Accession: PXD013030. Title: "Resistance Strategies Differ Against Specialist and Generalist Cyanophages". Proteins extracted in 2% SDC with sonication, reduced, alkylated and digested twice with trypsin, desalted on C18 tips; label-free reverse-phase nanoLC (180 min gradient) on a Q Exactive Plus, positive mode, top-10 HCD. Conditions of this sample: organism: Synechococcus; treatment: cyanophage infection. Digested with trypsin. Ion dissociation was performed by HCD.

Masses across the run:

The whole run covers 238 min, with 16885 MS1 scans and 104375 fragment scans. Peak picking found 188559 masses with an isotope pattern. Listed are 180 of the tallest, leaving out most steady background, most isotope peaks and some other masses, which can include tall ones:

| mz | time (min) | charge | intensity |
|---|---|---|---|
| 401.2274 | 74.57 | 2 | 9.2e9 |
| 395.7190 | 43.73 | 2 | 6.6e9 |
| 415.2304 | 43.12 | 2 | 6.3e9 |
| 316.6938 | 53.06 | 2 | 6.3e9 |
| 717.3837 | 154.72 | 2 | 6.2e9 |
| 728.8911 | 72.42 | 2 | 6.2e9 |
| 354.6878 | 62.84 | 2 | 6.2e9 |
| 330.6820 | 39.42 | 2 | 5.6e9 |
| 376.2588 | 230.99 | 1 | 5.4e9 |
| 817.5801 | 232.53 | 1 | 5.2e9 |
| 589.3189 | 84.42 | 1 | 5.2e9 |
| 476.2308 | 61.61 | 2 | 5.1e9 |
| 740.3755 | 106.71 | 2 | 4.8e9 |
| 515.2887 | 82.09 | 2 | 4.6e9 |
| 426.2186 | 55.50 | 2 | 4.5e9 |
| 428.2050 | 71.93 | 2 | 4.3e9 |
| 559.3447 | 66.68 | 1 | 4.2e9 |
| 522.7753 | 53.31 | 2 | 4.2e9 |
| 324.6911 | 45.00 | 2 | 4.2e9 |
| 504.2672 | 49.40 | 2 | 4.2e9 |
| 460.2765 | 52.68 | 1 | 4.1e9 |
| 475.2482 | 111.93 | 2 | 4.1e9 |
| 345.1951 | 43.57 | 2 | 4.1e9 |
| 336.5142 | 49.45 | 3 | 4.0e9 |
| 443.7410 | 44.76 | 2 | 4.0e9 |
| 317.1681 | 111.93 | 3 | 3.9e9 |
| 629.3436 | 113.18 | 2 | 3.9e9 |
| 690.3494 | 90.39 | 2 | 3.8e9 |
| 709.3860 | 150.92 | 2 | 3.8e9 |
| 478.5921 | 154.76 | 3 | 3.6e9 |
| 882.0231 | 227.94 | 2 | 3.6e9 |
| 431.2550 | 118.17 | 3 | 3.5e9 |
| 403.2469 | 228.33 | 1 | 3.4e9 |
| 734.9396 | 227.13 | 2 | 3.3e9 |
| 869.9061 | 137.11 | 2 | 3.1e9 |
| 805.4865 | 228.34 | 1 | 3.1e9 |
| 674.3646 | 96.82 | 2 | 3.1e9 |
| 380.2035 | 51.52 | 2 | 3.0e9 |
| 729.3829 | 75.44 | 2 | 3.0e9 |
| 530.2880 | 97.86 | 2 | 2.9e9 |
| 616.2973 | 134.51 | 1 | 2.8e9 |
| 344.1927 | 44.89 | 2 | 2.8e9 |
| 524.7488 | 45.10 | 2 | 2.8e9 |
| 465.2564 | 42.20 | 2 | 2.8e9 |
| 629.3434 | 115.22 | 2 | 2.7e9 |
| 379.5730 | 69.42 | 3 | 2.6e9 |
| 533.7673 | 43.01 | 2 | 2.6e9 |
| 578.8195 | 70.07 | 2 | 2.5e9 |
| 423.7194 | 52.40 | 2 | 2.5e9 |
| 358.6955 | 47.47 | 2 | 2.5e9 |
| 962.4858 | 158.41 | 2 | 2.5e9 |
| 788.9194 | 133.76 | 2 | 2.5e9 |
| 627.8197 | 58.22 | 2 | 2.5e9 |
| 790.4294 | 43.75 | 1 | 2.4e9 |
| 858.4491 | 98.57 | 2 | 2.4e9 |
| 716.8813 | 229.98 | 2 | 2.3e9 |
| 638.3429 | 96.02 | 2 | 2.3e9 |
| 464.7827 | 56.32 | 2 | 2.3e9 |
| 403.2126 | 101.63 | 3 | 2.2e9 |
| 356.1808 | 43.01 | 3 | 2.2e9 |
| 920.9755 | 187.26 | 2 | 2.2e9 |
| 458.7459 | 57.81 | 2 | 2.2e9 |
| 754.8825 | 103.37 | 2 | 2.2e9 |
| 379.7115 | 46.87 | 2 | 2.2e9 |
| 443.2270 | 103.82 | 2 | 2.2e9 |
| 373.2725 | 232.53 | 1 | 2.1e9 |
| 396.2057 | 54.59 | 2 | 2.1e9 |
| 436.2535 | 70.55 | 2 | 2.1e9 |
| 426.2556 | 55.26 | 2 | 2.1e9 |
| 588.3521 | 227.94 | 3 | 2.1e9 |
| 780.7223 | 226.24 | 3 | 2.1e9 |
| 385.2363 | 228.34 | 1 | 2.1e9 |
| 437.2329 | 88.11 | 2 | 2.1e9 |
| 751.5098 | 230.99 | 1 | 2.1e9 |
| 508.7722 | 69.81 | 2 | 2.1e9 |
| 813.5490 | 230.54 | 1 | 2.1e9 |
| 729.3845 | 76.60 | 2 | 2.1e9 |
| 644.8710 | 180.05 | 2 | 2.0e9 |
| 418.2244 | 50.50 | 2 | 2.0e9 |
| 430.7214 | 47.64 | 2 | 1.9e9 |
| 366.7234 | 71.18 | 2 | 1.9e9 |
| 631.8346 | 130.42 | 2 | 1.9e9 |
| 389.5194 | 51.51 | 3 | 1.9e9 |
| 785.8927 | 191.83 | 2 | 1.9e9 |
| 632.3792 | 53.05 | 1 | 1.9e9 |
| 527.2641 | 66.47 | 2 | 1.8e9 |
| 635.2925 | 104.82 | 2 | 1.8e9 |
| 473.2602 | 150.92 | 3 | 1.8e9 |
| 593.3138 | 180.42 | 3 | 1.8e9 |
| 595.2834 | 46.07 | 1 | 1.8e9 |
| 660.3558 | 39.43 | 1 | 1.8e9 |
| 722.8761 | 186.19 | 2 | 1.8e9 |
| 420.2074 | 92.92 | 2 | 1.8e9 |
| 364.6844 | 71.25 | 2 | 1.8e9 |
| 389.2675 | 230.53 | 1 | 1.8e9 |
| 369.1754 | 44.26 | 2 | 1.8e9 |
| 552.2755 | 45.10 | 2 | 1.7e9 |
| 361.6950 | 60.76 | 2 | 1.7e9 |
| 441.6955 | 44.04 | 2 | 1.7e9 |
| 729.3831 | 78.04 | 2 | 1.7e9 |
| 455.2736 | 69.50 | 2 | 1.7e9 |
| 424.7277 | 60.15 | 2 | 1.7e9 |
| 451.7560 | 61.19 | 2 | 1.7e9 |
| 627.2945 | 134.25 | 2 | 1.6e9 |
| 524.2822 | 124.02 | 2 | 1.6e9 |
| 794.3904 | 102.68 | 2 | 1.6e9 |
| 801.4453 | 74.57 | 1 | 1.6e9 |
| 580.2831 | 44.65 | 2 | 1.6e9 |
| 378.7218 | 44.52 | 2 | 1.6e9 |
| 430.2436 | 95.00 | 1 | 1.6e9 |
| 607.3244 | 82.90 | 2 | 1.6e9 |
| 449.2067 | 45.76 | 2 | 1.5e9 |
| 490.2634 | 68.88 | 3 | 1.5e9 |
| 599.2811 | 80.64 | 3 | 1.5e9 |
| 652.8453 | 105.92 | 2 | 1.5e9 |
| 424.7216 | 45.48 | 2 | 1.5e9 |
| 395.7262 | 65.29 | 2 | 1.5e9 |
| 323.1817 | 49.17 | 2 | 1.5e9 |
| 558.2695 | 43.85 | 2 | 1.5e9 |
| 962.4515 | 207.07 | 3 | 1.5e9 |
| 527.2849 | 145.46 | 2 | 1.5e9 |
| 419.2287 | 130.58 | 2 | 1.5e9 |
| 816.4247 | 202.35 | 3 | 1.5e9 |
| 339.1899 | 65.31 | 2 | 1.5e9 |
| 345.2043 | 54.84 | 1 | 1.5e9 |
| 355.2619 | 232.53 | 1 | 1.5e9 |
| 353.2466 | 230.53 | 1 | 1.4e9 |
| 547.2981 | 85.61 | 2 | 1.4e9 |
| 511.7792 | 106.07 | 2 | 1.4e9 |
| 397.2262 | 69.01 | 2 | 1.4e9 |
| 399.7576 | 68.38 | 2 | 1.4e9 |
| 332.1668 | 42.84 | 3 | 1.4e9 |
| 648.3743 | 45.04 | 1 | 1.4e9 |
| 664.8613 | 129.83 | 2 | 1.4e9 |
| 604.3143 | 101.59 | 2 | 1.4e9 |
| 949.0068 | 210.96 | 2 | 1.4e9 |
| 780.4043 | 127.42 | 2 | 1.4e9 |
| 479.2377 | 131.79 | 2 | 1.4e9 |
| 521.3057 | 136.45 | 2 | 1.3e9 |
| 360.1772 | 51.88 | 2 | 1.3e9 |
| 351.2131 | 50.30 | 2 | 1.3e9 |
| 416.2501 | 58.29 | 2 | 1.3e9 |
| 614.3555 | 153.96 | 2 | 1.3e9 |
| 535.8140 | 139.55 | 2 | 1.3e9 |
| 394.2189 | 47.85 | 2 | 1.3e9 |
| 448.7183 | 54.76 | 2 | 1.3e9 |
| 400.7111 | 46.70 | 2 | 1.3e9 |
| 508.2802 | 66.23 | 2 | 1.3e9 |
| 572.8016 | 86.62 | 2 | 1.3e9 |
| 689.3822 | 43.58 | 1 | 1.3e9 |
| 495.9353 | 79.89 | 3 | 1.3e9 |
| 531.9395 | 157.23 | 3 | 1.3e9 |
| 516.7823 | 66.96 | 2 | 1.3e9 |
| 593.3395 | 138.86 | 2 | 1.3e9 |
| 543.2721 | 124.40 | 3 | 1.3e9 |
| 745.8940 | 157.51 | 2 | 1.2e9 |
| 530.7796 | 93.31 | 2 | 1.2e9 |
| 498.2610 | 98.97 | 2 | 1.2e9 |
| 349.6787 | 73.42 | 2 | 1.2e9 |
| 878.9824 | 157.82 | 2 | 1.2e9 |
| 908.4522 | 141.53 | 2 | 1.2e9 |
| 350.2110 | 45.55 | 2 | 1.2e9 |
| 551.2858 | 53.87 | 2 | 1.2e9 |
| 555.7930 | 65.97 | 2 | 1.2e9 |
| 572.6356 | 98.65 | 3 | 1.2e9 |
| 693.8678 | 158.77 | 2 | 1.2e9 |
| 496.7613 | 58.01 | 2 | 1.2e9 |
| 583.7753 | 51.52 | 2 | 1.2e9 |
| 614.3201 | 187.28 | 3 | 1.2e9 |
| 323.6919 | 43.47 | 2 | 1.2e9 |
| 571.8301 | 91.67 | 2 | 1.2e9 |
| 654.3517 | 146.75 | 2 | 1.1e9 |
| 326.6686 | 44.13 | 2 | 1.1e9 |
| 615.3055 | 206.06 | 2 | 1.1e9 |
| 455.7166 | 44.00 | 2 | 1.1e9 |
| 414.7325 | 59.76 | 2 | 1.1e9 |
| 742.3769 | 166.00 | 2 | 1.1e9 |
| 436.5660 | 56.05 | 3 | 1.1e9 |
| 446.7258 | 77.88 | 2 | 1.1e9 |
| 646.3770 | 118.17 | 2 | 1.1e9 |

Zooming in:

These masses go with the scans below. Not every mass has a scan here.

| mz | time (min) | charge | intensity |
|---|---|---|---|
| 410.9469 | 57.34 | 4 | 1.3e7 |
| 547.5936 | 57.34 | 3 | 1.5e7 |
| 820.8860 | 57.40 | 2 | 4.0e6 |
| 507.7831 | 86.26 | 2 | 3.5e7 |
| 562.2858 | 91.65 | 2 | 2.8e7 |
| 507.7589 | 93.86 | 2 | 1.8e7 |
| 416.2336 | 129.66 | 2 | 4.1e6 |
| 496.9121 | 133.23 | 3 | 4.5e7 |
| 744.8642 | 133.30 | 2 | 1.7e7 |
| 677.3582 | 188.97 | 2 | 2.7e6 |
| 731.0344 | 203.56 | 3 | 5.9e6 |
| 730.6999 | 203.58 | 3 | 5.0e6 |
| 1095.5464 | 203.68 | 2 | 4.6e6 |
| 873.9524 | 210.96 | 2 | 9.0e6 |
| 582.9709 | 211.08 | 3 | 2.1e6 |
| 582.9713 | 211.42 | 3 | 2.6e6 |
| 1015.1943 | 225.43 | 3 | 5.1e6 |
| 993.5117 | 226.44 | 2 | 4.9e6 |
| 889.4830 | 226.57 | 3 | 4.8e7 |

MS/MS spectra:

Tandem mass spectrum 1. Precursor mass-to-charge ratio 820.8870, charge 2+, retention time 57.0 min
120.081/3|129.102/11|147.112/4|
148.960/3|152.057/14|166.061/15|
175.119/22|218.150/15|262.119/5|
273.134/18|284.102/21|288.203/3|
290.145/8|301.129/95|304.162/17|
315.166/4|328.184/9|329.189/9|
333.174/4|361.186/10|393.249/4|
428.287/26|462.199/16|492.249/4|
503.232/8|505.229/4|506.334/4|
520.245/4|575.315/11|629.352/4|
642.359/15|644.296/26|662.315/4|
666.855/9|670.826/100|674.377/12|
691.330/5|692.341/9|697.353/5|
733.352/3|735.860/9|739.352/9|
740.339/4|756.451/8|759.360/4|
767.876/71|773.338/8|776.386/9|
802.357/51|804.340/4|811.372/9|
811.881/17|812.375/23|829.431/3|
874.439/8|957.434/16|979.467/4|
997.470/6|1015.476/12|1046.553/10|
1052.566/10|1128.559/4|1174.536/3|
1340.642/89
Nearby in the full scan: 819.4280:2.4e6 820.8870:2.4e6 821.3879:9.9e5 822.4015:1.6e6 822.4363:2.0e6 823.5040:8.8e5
Peaks accounted for:
y1 +R	175.119
y2 +D	290.145
y6	644.296
y7 +E	773.338
y9 +NK	1015.476
y10 +I	1128.559
y12 +PD	1340.642
y12(2+)	670.826
y13(2+) +H	739.352
b2 +YH	301.129
b6	740.339
b8 +KE	997.470
y12-NH3(2+)	662.315
b8-H2O	979.467
a2	273.134
prec-H2O(2+)	811.881
prec-NH3(2+)	812.375
int PDINKE	697.353
Candidates:
1) YHPDINKEPGAEDR 99%

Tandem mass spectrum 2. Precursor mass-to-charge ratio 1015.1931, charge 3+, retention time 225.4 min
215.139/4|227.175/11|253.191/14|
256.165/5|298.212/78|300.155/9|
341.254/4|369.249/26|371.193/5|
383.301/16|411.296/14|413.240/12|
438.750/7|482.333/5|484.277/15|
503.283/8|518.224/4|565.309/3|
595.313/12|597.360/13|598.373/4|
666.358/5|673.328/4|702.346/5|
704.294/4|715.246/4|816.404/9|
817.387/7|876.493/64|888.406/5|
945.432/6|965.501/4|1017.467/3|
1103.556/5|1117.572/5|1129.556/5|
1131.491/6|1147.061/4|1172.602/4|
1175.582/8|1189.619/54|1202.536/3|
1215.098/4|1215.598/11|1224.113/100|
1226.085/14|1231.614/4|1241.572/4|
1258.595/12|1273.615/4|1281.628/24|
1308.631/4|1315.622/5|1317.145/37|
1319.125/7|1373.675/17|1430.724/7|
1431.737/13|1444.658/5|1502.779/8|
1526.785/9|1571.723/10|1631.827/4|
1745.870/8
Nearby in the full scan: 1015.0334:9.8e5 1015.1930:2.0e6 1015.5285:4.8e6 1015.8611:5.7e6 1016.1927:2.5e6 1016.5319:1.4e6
Peaks accounted for:
y4	565.309
y5 +T	666.358
y7 +PL	876.493
y7(2+)	438.750
y10 +PTD	1189.619
y10(2+)	595.313
y12 +LE	1431.737
y13 +A	1502.779
y14 +E	1631.827
y15 +N	1745.870
y17(2+) +AL	965.501
y19(2+) +FE	1103.556
y20(2+) +S	1147.061
y21(2+) +G	1175.582
y22(2+) +P	1224.113
y23(2+) +D	1281.628
y24(2+) +A	1317.145
y25(2+) +I	1373.675
b3 +IAL	298.212
b4 +I	411.296
b5 +A	482.333
b6 +D	597.360
y10-NH3	1172.602
y22-H2O(2+)	1215.098
y22-NH3(2+)	1215.598
y24-NH3(2+)	1308.631
a4	383.301
int LT	215.139
int LI	227.175
int IAD	300.155
int ALIA	369.249
int LIAD	413.240
int PGSFE	518.224
Candidates:
1) IALIADPGSFEALNEALEPTDPLTFKDR 99%

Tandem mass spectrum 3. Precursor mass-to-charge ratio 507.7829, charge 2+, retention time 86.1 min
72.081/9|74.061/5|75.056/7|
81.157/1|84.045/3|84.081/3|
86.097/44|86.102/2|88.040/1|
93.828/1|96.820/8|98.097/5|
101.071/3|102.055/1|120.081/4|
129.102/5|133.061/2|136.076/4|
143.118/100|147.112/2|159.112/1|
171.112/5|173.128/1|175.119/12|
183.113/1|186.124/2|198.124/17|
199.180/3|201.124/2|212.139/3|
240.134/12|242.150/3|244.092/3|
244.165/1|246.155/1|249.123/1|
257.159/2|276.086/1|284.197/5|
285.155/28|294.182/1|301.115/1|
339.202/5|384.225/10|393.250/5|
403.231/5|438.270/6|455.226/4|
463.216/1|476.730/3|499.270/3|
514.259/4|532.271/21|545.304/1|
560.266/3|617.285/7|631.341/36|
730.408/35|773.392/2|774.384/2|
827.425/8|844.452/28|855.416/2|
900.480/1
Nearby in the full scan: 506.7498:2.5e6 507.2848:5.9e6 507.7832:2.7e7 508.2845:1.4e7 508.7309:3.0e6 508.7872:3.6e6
Peaks accounted for:
y1 +R	175.119
y3 +VE	403.231
y4 +E	532.271
y5 +V	631.341
y6 +V	730.408
y7 +N	844.452
b1 +(cam)-I	171.112
b2 +N	285.155
b3 +V	384.225
y4-H2O	514.259
y7-NH3	827.425
a1	143.118
a2	257.159
prec-NH3(2+)	499.270
V immonium	72.081
E-H2O immonium	84.045
L/I immonium	86.097
E immonium	102.055
Candidates:
1) (cam)-INVVEVER 90%

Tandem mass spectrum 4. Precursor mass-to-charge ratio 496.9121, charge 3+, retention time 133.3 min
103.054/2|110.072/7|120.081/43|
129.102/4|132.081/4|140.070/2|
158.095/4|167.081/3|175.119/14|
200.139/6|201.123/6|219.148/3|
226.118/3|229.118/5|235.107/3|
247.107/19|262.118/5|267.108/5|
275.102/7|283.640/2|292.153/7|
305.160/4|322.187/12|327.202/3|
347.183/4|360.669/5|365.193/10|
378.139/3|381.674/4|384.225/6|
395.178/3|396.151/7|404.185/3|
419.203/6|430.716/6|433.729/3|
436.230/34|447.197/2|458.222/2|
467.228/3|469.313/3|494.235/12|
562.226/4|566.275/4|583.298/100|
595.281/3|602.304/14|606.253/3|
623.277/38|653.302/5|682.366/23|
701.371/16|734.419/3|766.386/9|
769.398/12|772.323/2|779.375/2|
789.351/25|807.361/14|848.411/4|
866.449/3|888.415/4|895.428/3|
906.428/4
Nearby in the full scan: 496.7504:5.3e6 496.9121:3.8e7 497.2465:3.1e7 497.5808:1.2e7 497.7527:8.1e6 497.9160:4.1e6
Peaks accounted for:
y1 +R	175.119
y2 +F	322.187
y3 +N	436.230
y4 +F	583.298
y4(2+)	292.153
y5 +V	682.366
y6 +S	769.398
y7 +P	866.449
y7(2+)	433.729
b3 +NLH	365.193
b4 +E	494.235
b5 +E	623.277
b6(2+) +P	360.669
b7 +S	807.361
b7(2+)	404.185
b8 +V	906.428
y1-NH3	158.095
y2-NH3	305.160
y3-NH3	419.203
y4-NH3	566.275
y4-NH3(2+)	283.640
b3-H2O	347.183
b5-NH3	606.253
b7-H2O	789.351
b7-H2O(2+)	395.178
b8-H2O	888.415
a2	200.139
a5	595.281
int FN	262.118
int HE	267.108
int HEE-H2O	378.139
int HEE	396.151
H immonium	110.072
F immonium	120.081
Candidates:
1) NLHEEPSVFNFR 99%

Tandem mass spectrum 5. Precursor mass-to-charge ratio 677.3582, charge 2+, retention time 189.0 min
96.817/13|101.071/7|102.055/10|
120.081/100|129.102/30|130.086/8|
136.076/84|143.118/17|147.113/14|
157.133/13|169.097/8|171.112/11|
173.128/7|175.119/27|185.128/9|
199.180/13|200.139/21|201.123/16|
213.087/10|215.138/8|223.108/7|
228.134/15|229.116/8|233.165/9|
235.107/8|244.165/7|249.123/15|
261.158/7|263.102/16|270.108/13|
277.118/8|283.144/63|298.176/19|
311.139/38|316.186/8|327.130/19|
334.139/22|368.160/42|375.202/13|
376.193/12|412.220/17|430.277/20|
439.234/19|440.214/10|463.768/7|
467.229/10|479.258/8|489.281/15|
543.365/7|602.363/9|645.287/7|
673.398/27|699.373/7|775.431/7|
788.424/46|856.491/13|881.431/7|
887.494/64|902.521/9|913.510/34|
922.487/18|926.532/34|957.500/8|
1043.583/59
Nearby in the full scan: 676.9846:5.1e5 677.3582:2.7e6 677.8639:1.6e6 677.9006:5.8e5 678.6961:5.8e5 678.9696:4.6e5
Peaks accounted for:
y1 +R	175.119
y3 +NS	376.193
y4 +I	489.281
y5 +L	602.363
y6 +A	673.398
y7 +D	788.424
y8 +V	887.494
y10 +GV	1043.583
b2 +FY	311.139
b3 +G	368.160
b4 +V	467.229
a2	283.144
a4	439.234
int AL-CO	157.133
int AL	185.128
int IN-CO	200.139
int IN	228.134
F immonium	120.081
Y immonium	136.076
Candidates:
1) FYGVVDALINSR 99%

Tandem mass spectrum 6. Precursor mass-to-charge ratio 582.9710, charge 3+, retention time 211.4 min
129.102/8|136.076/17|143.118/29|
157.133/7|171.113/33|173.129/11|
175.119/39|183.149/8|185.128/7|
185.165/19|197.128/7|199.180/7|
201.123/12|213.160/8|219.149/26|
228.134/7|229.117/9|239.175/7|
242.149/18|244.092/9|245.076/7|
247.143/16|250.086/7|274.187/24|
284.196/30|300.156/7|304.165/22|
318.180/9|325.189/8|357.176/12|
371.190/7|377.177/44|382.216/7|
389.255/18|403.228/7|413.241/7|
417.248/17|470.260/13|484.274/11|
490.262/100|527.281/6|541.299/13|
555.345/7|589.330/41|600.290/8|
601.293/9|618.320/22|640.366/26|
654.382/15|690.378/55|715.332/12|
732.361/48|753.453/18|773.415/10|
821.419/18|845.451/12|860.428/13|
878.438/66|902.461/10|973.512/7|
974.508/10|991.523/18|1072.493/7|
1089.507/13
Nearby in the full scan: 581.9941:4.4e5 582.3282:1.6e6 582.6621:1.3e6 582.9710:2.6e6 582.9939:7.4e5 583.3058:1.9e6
Peaks accounted for:
y1 +R	175.119
y3 +SD	377.177
y4 +L	490.262
y5 +Q	618.320
y6 +N	732.361
y7 +L	845.451
y9 +DE	1089.507
b2 +VF	247.143
b3 +G	304.165
b4 +I	417.248
b7 +IQD	773.415
b8 +E	902.461
y5-NH3	601.293
y6-NH3	715.332
y9-NH3	1072.493
y10-H2O(2+)	600.290
a2	219.149
a4	389.255
int FGI	318.180
int IQD	357.176
int IIQD	470.260
Candidates:
1) VFGIIQDELNQLSDR 99%
Another precursor seems to contribute: VALVEAGIIGMTVSEVR (3+, m/z 581.99): b2 171.113, y2 274.187, b3 284.196, y3 403.228, y5 589.330, b7 640.366, y6 690.378, b8 753.453, y7 821.419, y8 878.438, y9 991.523

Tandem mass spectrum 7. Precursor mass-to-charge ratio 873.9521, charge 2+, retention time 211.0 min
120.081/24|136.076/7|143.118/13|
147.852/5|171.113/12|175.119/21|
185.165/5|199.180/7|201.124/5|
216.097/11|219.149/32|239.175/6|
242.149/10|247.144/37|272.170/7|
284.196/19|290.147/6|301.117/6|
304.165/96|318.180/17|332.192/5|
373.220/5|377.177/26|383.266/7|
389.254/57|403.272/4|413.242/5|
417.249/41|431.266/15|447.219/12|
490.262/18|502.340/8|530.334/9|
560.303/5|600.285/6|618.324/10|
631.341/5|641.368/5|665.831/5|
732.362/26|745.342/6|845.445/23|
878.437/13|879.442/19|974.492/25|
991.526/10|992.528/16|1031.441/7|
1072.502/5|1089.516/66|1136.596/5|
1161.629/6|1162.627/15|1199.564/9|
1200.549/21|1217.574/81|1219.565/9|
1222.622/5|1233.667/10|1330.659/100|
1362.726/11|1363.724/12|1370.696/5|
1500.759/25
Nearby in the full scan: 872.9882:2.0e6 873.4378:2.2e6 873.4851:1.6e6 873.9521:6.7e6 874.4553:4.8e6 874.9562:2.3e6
The same neutral mass as scan 6, in a different charge state and at about the same time. Shared peaks include scan 6's b4, y1, y3, y4, y5, y6, y7 and y9.
Peaks accounted for:
y1 +R	175.119
y2 +D	290.147
y3 +S	377.177
y4 +L	490.262
y5 +Q	618.324
y6 +N	732.362
y7 +L	845.445
y8 +E	974.492
y9 +D	1089.516
y10 +Q	1217.574
y11 +I	1330.659
y11(2+)	665.831
y13 +GI	1500.759
b2 +VF	247.144
b3 +G	304.165
b4 +I	417.249
b5 +I	530.334
y10-H2O	1199.564
y10-NH3	1200.549
y10-H2O(2+)	600.285
b6-NH3	641.368
a2	219.149
a4	389.254
a5	502.340
int LS	201.124
int IQ	242.149
int FGI	318.180
int FGII	431.266
F immonium	120.081
Candidates:
1) VFGIIQDELNQLSDR 99%
Another precursor seems to contribute: VALVEAGIIGMTVSEVR (2+, m/z 872.48): b2 171.113, b3 284.196, b4 383.266, y8 878.437, y9 991.526, y11 1161.629

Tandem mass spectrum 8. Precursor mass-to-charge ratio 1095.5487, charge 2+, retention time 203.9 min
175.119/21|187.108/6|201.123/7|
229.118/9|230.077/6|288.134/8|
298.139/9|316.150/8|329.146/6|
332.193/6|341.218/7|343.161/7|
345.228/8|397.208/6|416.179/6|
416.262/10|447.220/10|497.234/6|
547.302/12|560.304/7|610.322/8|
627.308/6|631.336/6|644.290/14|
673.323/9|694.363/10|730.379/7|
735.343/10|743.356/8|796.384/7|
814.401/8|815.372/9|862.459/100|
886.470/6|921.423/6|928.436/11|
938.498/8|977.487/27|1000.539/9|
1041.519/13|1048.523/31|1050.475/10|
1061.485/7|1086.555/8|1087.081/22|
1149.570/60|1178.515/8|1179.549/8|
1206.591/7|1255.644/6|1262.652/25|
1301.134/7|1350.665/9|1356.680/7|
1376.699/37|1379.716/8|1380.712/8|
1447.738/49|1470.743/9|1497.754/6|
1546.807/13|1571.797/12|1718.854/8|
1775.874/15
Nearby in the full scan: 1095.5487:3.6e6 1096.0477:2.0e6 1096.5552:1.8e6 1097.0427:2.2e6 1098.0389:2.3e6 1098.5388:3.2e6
Peaks accounted for:
y1 +R	175.119
y3 +GL	345.228
y4 +A	416.262
y5 +M	547.302
y8 +PAF	862.459
y9 +D	977.487
y10 +A	1048.523
y11 +T	1149.570
y12 +L	1262.652
y13 +N	1376.699
y14 +A	1447.738
y15 +V	1546.807
y17 +GD	1718.854
y18 +G	1775.874
b2 +ID	229.118
b3 +S	316.150
b7	644.290
b8 +V	743.356
b9 +A	814.401
b10 +N	928.436
b11 +L	1041.519
b3-H2O	298.139
b4-H2O	397.208
b9-H2O	796.384
a2	201.123
int SV	187.108
int GGD	230.077
int VGGD	329.146
int GDVA	343.161
Candidates:
1) IDSVGGDVANLTADPAFMAGLR 99%

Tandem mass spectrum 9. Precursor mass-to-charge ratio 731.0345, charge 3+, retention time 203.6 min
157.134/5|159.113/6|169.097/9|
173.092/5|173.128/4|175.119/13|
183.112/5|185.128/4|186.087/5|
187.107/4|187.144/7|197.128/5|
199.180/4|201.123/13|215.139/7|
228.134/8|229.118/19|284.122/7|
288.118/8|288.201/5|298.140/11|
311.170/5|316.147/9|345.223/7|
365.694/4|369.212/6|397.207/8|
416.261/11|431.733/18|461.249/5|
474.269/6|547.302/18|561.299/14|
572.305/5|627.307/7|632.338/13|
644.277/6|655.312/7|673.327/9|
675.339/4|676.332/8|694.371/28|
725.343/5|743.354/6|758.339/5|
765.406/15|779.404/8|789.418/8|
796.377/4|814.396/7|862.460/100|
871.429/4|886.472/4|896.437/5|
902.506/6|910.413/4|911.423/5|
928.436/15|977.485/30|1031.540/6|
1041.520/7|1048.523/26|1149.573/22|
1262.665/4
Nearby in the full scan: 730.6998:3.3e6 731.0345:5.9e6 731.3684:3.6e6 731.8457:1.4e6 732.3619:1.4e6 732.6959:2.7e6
Peaks accounted for:
y1 +R	175.119
y2 +L	288.201
y3 +G	345.223
y4 +A	416.261
y5 +M	547.302
y6 +F	694.371
y7 +A	765.406
y8 +P	862.460
y8(2+)	431.733
y9 +D	977.485
y10 +A	1048.523
y11 +T	1149.573
y12 +L	1262.665
b2 +ID	229.118
b3 +S	316.147
b8	743.354
b9 +A	814.396
b10 +N	928.436
b11 +L	1041.520
b3-H2O	298.140
b4-H2O	397.207
b8-H2O	725.343
b9-H2O	796.377
a2	201.123
int SV-CO	159.113
int PA	169.097
int TA	173.092
int AN	186.087
int SV	187.107
int LT-CO	187.144
int LT-H2O	197.128
int LT	215.139
int NL	228.134
int ADP	284.122
int TAD	288.118
Candidates:
1) IDSVGGDVANLTADPAFMAGLR with an M+1 precursor 99%

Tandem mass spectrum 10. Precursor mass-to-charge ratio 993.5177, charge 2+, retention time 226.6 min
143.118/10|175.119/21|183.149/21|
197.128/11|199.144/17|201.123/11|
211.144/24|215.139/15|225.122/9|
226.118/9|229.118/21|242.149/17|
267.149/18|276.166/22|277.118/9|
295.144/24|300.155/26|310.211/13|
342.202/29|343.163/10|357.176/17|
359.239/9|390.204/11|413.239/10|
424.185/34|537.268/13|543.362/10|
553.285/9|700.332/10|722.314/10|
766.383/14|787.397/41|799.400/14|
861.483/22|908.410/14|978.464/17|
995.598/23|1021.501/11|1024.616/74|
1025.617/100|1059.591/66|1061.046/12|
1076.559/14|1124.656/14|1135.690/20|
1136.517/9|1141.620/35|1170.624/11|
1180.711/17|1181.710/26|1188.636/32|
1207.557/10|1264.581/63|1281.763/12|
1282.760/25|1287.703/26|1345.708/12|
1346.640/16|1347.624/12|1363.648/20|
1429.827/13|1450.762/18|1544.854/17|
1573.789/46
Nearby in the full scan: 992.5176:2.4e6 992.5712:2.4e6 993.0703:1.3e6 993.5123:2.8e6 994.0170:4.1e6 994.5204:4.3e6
Peaks accounted for:
y1 +R	175.119
y2 +T	276.166
y6	722.314
y8 +SV	908.410
y9 +L	1021.501
y10 +D	1136.517
y11 +A	1207.557
y12 +G	1264.581
y13 +V	1363.648
y15 +PL	1573.789
y15(2+)	787.397
b2 +ID	229.118
b3 +L	342.202
b4 +A	413.239
a2	201.123
int DLA	300.155
int PLV	310.211
int VGAD	343.163
int GADL	357.176
Candidates:
1) IDLAPLVGADLSVMEADTR 99%

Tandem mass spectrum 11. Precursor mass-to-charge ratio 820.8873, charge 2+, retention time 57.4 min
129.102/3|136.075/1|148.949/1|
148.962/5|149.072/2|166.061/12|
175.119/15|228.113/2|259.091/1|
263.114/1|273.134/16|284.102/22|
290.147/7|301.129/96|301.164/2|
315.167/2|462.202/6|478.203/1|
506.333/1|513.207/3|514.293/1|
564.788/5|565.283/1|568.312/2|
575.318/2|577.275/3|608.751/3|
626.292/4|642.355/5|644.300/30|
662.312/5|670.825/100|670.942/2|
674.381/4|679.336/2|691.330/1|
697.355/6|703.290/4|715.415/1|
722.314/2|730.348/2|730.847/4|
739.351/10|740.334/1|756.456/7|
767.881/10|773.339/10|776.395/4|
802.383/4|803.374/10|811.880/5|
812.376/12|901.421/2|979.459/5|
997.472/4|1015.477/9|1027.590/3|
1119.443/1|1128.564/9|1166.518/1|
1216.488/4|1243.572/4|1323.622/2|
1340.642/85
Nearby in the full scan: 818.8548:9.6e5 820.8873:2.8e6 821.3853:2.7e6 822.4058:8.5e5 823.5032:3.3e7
Same precursor as scan 1 and at about the same time. The peaks in common include scan 1's y2, y6, y7, y9, y10, y12, y12(2+) and y13(2+).
Peaks accounted for:
y1 +R	175.119
y2 +D	290.147
y6	644.300
y7 +E	773.339
y9 +NK	1015.477
y10 +I	1128.564
y10(2+)	564.788
y12 +PD	1340.642
y12(2+)	670.825
y13(2+) +H	739.351
b2 +YH	301.129
b4 +PD	513.207
b5 +I	626.292
b6 +N	740.334
b8 +KE	997.472
y12-NH3	1323.622
y12-NH3(2+)	662.312
y13-H2O(2+)	730.348
y13-NH3(2+)	730.847
b8-H2O	979.459
a2	273.134
prec-H2O(2+)	811.880
prec-NH3(2+)	812.376
int PDINK	568.312
int PDINKE	697.355
Y immonium	136.075
Candidates:
1) YHPDINKEPGAEDR 99%

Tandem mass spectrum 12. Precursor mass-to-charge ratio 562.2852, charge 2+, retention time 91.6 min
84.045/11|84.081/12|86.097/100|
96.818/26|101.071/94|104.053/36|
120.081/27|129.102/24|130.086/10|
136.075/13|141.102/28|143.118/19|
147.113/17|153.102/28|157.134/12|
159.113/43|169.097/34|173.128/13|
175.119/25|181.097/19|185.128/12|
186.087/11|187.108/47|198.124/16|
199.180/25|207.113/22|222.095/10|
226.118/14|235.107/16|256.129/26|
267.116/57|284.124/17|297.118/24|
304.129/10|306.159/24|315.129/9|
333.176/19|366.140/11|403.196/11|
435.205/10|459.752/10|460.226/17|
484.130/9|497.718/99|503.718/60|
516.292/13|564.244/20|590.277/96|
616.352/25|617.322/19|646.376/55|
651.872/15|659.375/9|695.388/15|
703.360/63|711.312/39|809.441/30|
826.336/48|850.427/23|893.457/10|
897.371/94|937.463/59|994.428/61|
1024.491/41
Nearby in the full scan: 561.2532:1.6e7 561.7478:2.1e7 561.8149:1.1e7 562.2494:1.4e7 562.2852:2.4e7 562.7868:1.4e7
Peaks accounted for:
y1 +K	147.113
y3 +AD	333.176
y6 +GAE	590.277
y7 +L	703.360
y8 +F	850.427
y9 +S	937.463
y10 +S	1024.491
b2 +VS	187.108
y1-H2O	129.102
y1-NH3	130.086
y9-H2O(2+)	460.226
b2-H2O	169.097
b3-H2O	256.129
b4-H2O	403.196
a2	159.113
E-H2O immonium	84.045
K-NH3 immonium	84.081
L/I immonium	86.097
F immonium	120.081
Candidates:
1) VSSFLGAEADK 99%

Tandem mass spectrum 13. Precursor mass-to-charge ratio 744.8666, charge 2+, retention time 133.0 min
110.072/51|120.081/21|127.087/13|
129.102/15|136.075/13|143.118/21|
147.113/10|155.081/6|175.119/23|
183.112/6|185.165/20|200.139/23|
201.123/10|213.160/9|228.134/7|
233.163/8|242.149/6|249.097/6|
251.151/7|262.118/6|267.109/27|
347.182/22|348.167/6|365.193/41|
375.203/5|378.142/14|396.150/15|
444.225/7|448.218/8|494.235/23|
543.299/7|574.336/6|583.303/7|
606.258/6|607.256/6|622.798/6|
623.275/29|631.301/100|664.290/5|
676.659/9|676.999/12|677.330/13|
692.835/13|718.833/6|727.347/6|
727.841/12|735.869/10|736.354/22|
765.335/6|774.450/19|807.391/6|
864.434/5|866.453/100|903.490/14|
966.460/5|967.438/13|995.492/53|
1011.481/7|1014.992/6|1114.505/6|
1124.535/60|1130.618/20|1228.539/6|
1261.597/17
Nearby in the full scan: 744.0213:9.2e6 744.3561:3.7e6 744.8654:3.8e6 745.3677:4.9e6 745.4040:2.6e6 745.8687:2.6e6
Same neutral mass as scan 4, in a different charge state and at about the same time. The peaks in common include that scan's b3, b4, b5, y1, y4 and y7.
Peaks accounted for:
y1 +R	175.119
y4 +FNF	583.303
y7 +PSV	866.453
y8 +E	995.492
y9 +E	1124.535
y10 +H	1261.597
y10(2+)	631.301
b2 +NL	228.134
b3 +H	365.193
b4 +E	494.235
b5 +E	623.275
b3-H2O	347.182
b3-NH3	348.167
a2	200.139
prec-NH3(2+)	736.354
int HE-H2O	249.097
int LH	251.151
int FN	262.118
int HE	267.109
int HEE-H2O	378.142
int HEE	396.150
int SVFN	448.218
H immonium	110.072
F immonium	120.081
Candidates:
1) NLHEEPSVFNFR 99%

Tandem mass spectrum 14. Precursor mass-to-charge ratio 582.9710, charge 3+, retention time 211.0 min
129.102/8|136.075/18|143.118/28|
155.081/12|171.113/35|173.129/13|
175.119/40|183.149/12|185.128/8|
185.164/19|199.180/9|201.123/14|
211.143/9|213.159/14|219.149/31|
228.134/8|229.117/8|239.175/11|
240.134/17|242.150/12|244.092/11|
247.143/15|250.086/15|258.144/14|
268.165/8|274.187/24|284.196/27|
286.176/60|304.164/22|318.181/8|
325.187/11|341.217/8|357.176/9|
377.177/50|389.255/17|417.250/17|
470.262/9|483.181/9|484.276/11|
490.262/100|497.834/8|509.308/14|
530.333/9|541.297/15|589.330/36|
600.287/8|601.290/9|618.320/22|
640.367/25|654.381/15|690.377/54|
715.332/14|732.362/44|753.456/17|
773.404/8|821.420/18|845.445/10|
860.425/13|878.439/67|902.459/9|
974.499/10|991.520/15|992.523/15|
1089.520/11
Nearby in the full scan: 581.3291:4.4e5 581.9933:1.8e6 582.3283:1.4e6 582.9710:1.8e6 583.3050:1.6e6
The same precursor as scan 6 and at about the same time. Shared peaks include scan 6's b8, y1, y3, y4, y5, y6, y7 and y9.
Peaks accounted for:
y1 +R	175.119
y3 +SD	377.177
y4 +L	490.262
y5 +Q	618.320
y6 +N	732.362
y7 +L	845.445
y8 +E	974.499
y9 +D	1089.520
b2 +VF	247.143
b3 +G	304.164
b4 +I	417.250
b5 +I	530.333
b8 +QDE	902.459
y5-NH3	601.290
y6-NH3	715.332
y10-H2O(2+)	600.287
a2	219.149
a4	389.255
int FGI	318.181
int IQD	357.176
int IIQD	470.262
Candidates:
1) VFGIIQDELNQLSDR 99%
Another precursor seems to contribute: VALVEAGIIGMTVSEVR (3+, m/z 581.99): b2 171.113, y2 274.187, b3 284.196, y5 589.330, b7 640.367, y6 690.377, y7 821.420, y8 878.439, y9 991.520

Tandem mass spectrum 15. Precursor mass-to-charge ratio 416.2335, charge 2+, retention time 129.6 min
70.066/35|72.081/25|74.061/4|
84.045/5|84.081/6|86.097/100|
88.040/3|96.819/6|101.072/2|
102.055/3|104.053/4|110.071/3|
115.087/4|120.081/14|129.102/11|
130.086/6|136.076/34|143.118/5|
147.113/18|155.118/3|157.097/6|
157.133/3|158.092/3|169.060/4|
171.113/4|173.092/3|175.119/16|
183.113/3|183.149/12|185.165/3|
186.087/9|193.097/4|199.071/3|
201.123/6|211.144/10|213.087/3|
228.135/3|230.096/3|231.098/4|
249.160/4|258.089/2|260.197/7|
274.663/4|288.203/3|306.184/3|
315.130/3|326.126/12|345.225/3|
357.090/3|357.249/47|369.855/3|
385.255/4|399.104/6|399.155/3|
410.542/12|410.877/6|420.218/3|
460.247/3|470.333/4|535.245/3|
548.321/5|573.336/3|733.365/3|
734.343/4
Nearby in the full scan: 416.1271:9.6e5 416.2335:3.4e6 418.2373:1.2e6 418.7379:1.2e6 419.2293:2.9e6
Peaks accounted for:
y1 +K	147.113
y2 +L	260.197
y3 +P	357.249
y4 +L	470.333
b2 +(pyro)-QS	199.071
y1-H2O	129.102
y1-NH3	130.086
a1	84.045
int LP-CO	183.149
int LP	211.144
P immonium	70.066
K-NH3 immonium	84.081
L/I immonium	86.097
Q immonium	101.072
Y immonium	136.076
Candidates:
1) (pyro)-QSYLPLK 98%

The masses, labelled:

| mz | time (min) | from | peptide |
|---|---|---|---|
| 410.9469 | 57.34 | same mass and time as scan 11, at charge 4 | YHPDINKEPGAEDR |
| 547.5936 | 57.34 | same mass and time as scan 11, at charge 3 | YHPDINKEPGAEDR |
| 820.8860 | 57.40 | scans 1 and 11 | YHPDINKEPGAEDR |
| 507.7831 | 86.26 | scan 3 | (cam)-INVVEVER |
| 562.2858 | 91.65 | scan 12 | VSSFLGAEADK |
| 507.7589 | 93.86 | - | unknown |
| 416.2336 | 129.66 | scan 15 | (pyro)-QSYLPLK |
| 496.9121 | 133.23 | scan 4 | NLHEEPSVFNFR |
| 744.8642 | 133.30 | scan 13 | NLHEEPSVFNFR |
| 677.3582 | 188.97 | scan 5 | FYGVVDALINSR |
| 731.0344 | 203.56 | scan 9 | IDSVGGDVANLTADPAFMAGLR with an M+1 precursor |
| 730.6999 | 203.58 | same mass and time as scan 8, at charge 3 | IDSVGGDVANLTADPAFMAGLR |
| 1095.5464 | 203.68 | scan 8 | IDSVGGDVANLTADPAFMAGLR |
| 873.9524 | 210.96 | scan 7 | VFGIIQDELNQLSDR |
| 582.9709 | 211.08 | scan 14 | VFGIIQDELNQLSDR |
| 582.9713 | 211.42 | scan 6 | VFGIIQDELNQLSDR |
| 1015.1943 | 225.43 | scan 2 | IALIADPGSFEALNEALEPTDPLTFKDR |
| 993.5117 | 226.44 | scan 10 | IDLAPLVGADLSVMEADTR |
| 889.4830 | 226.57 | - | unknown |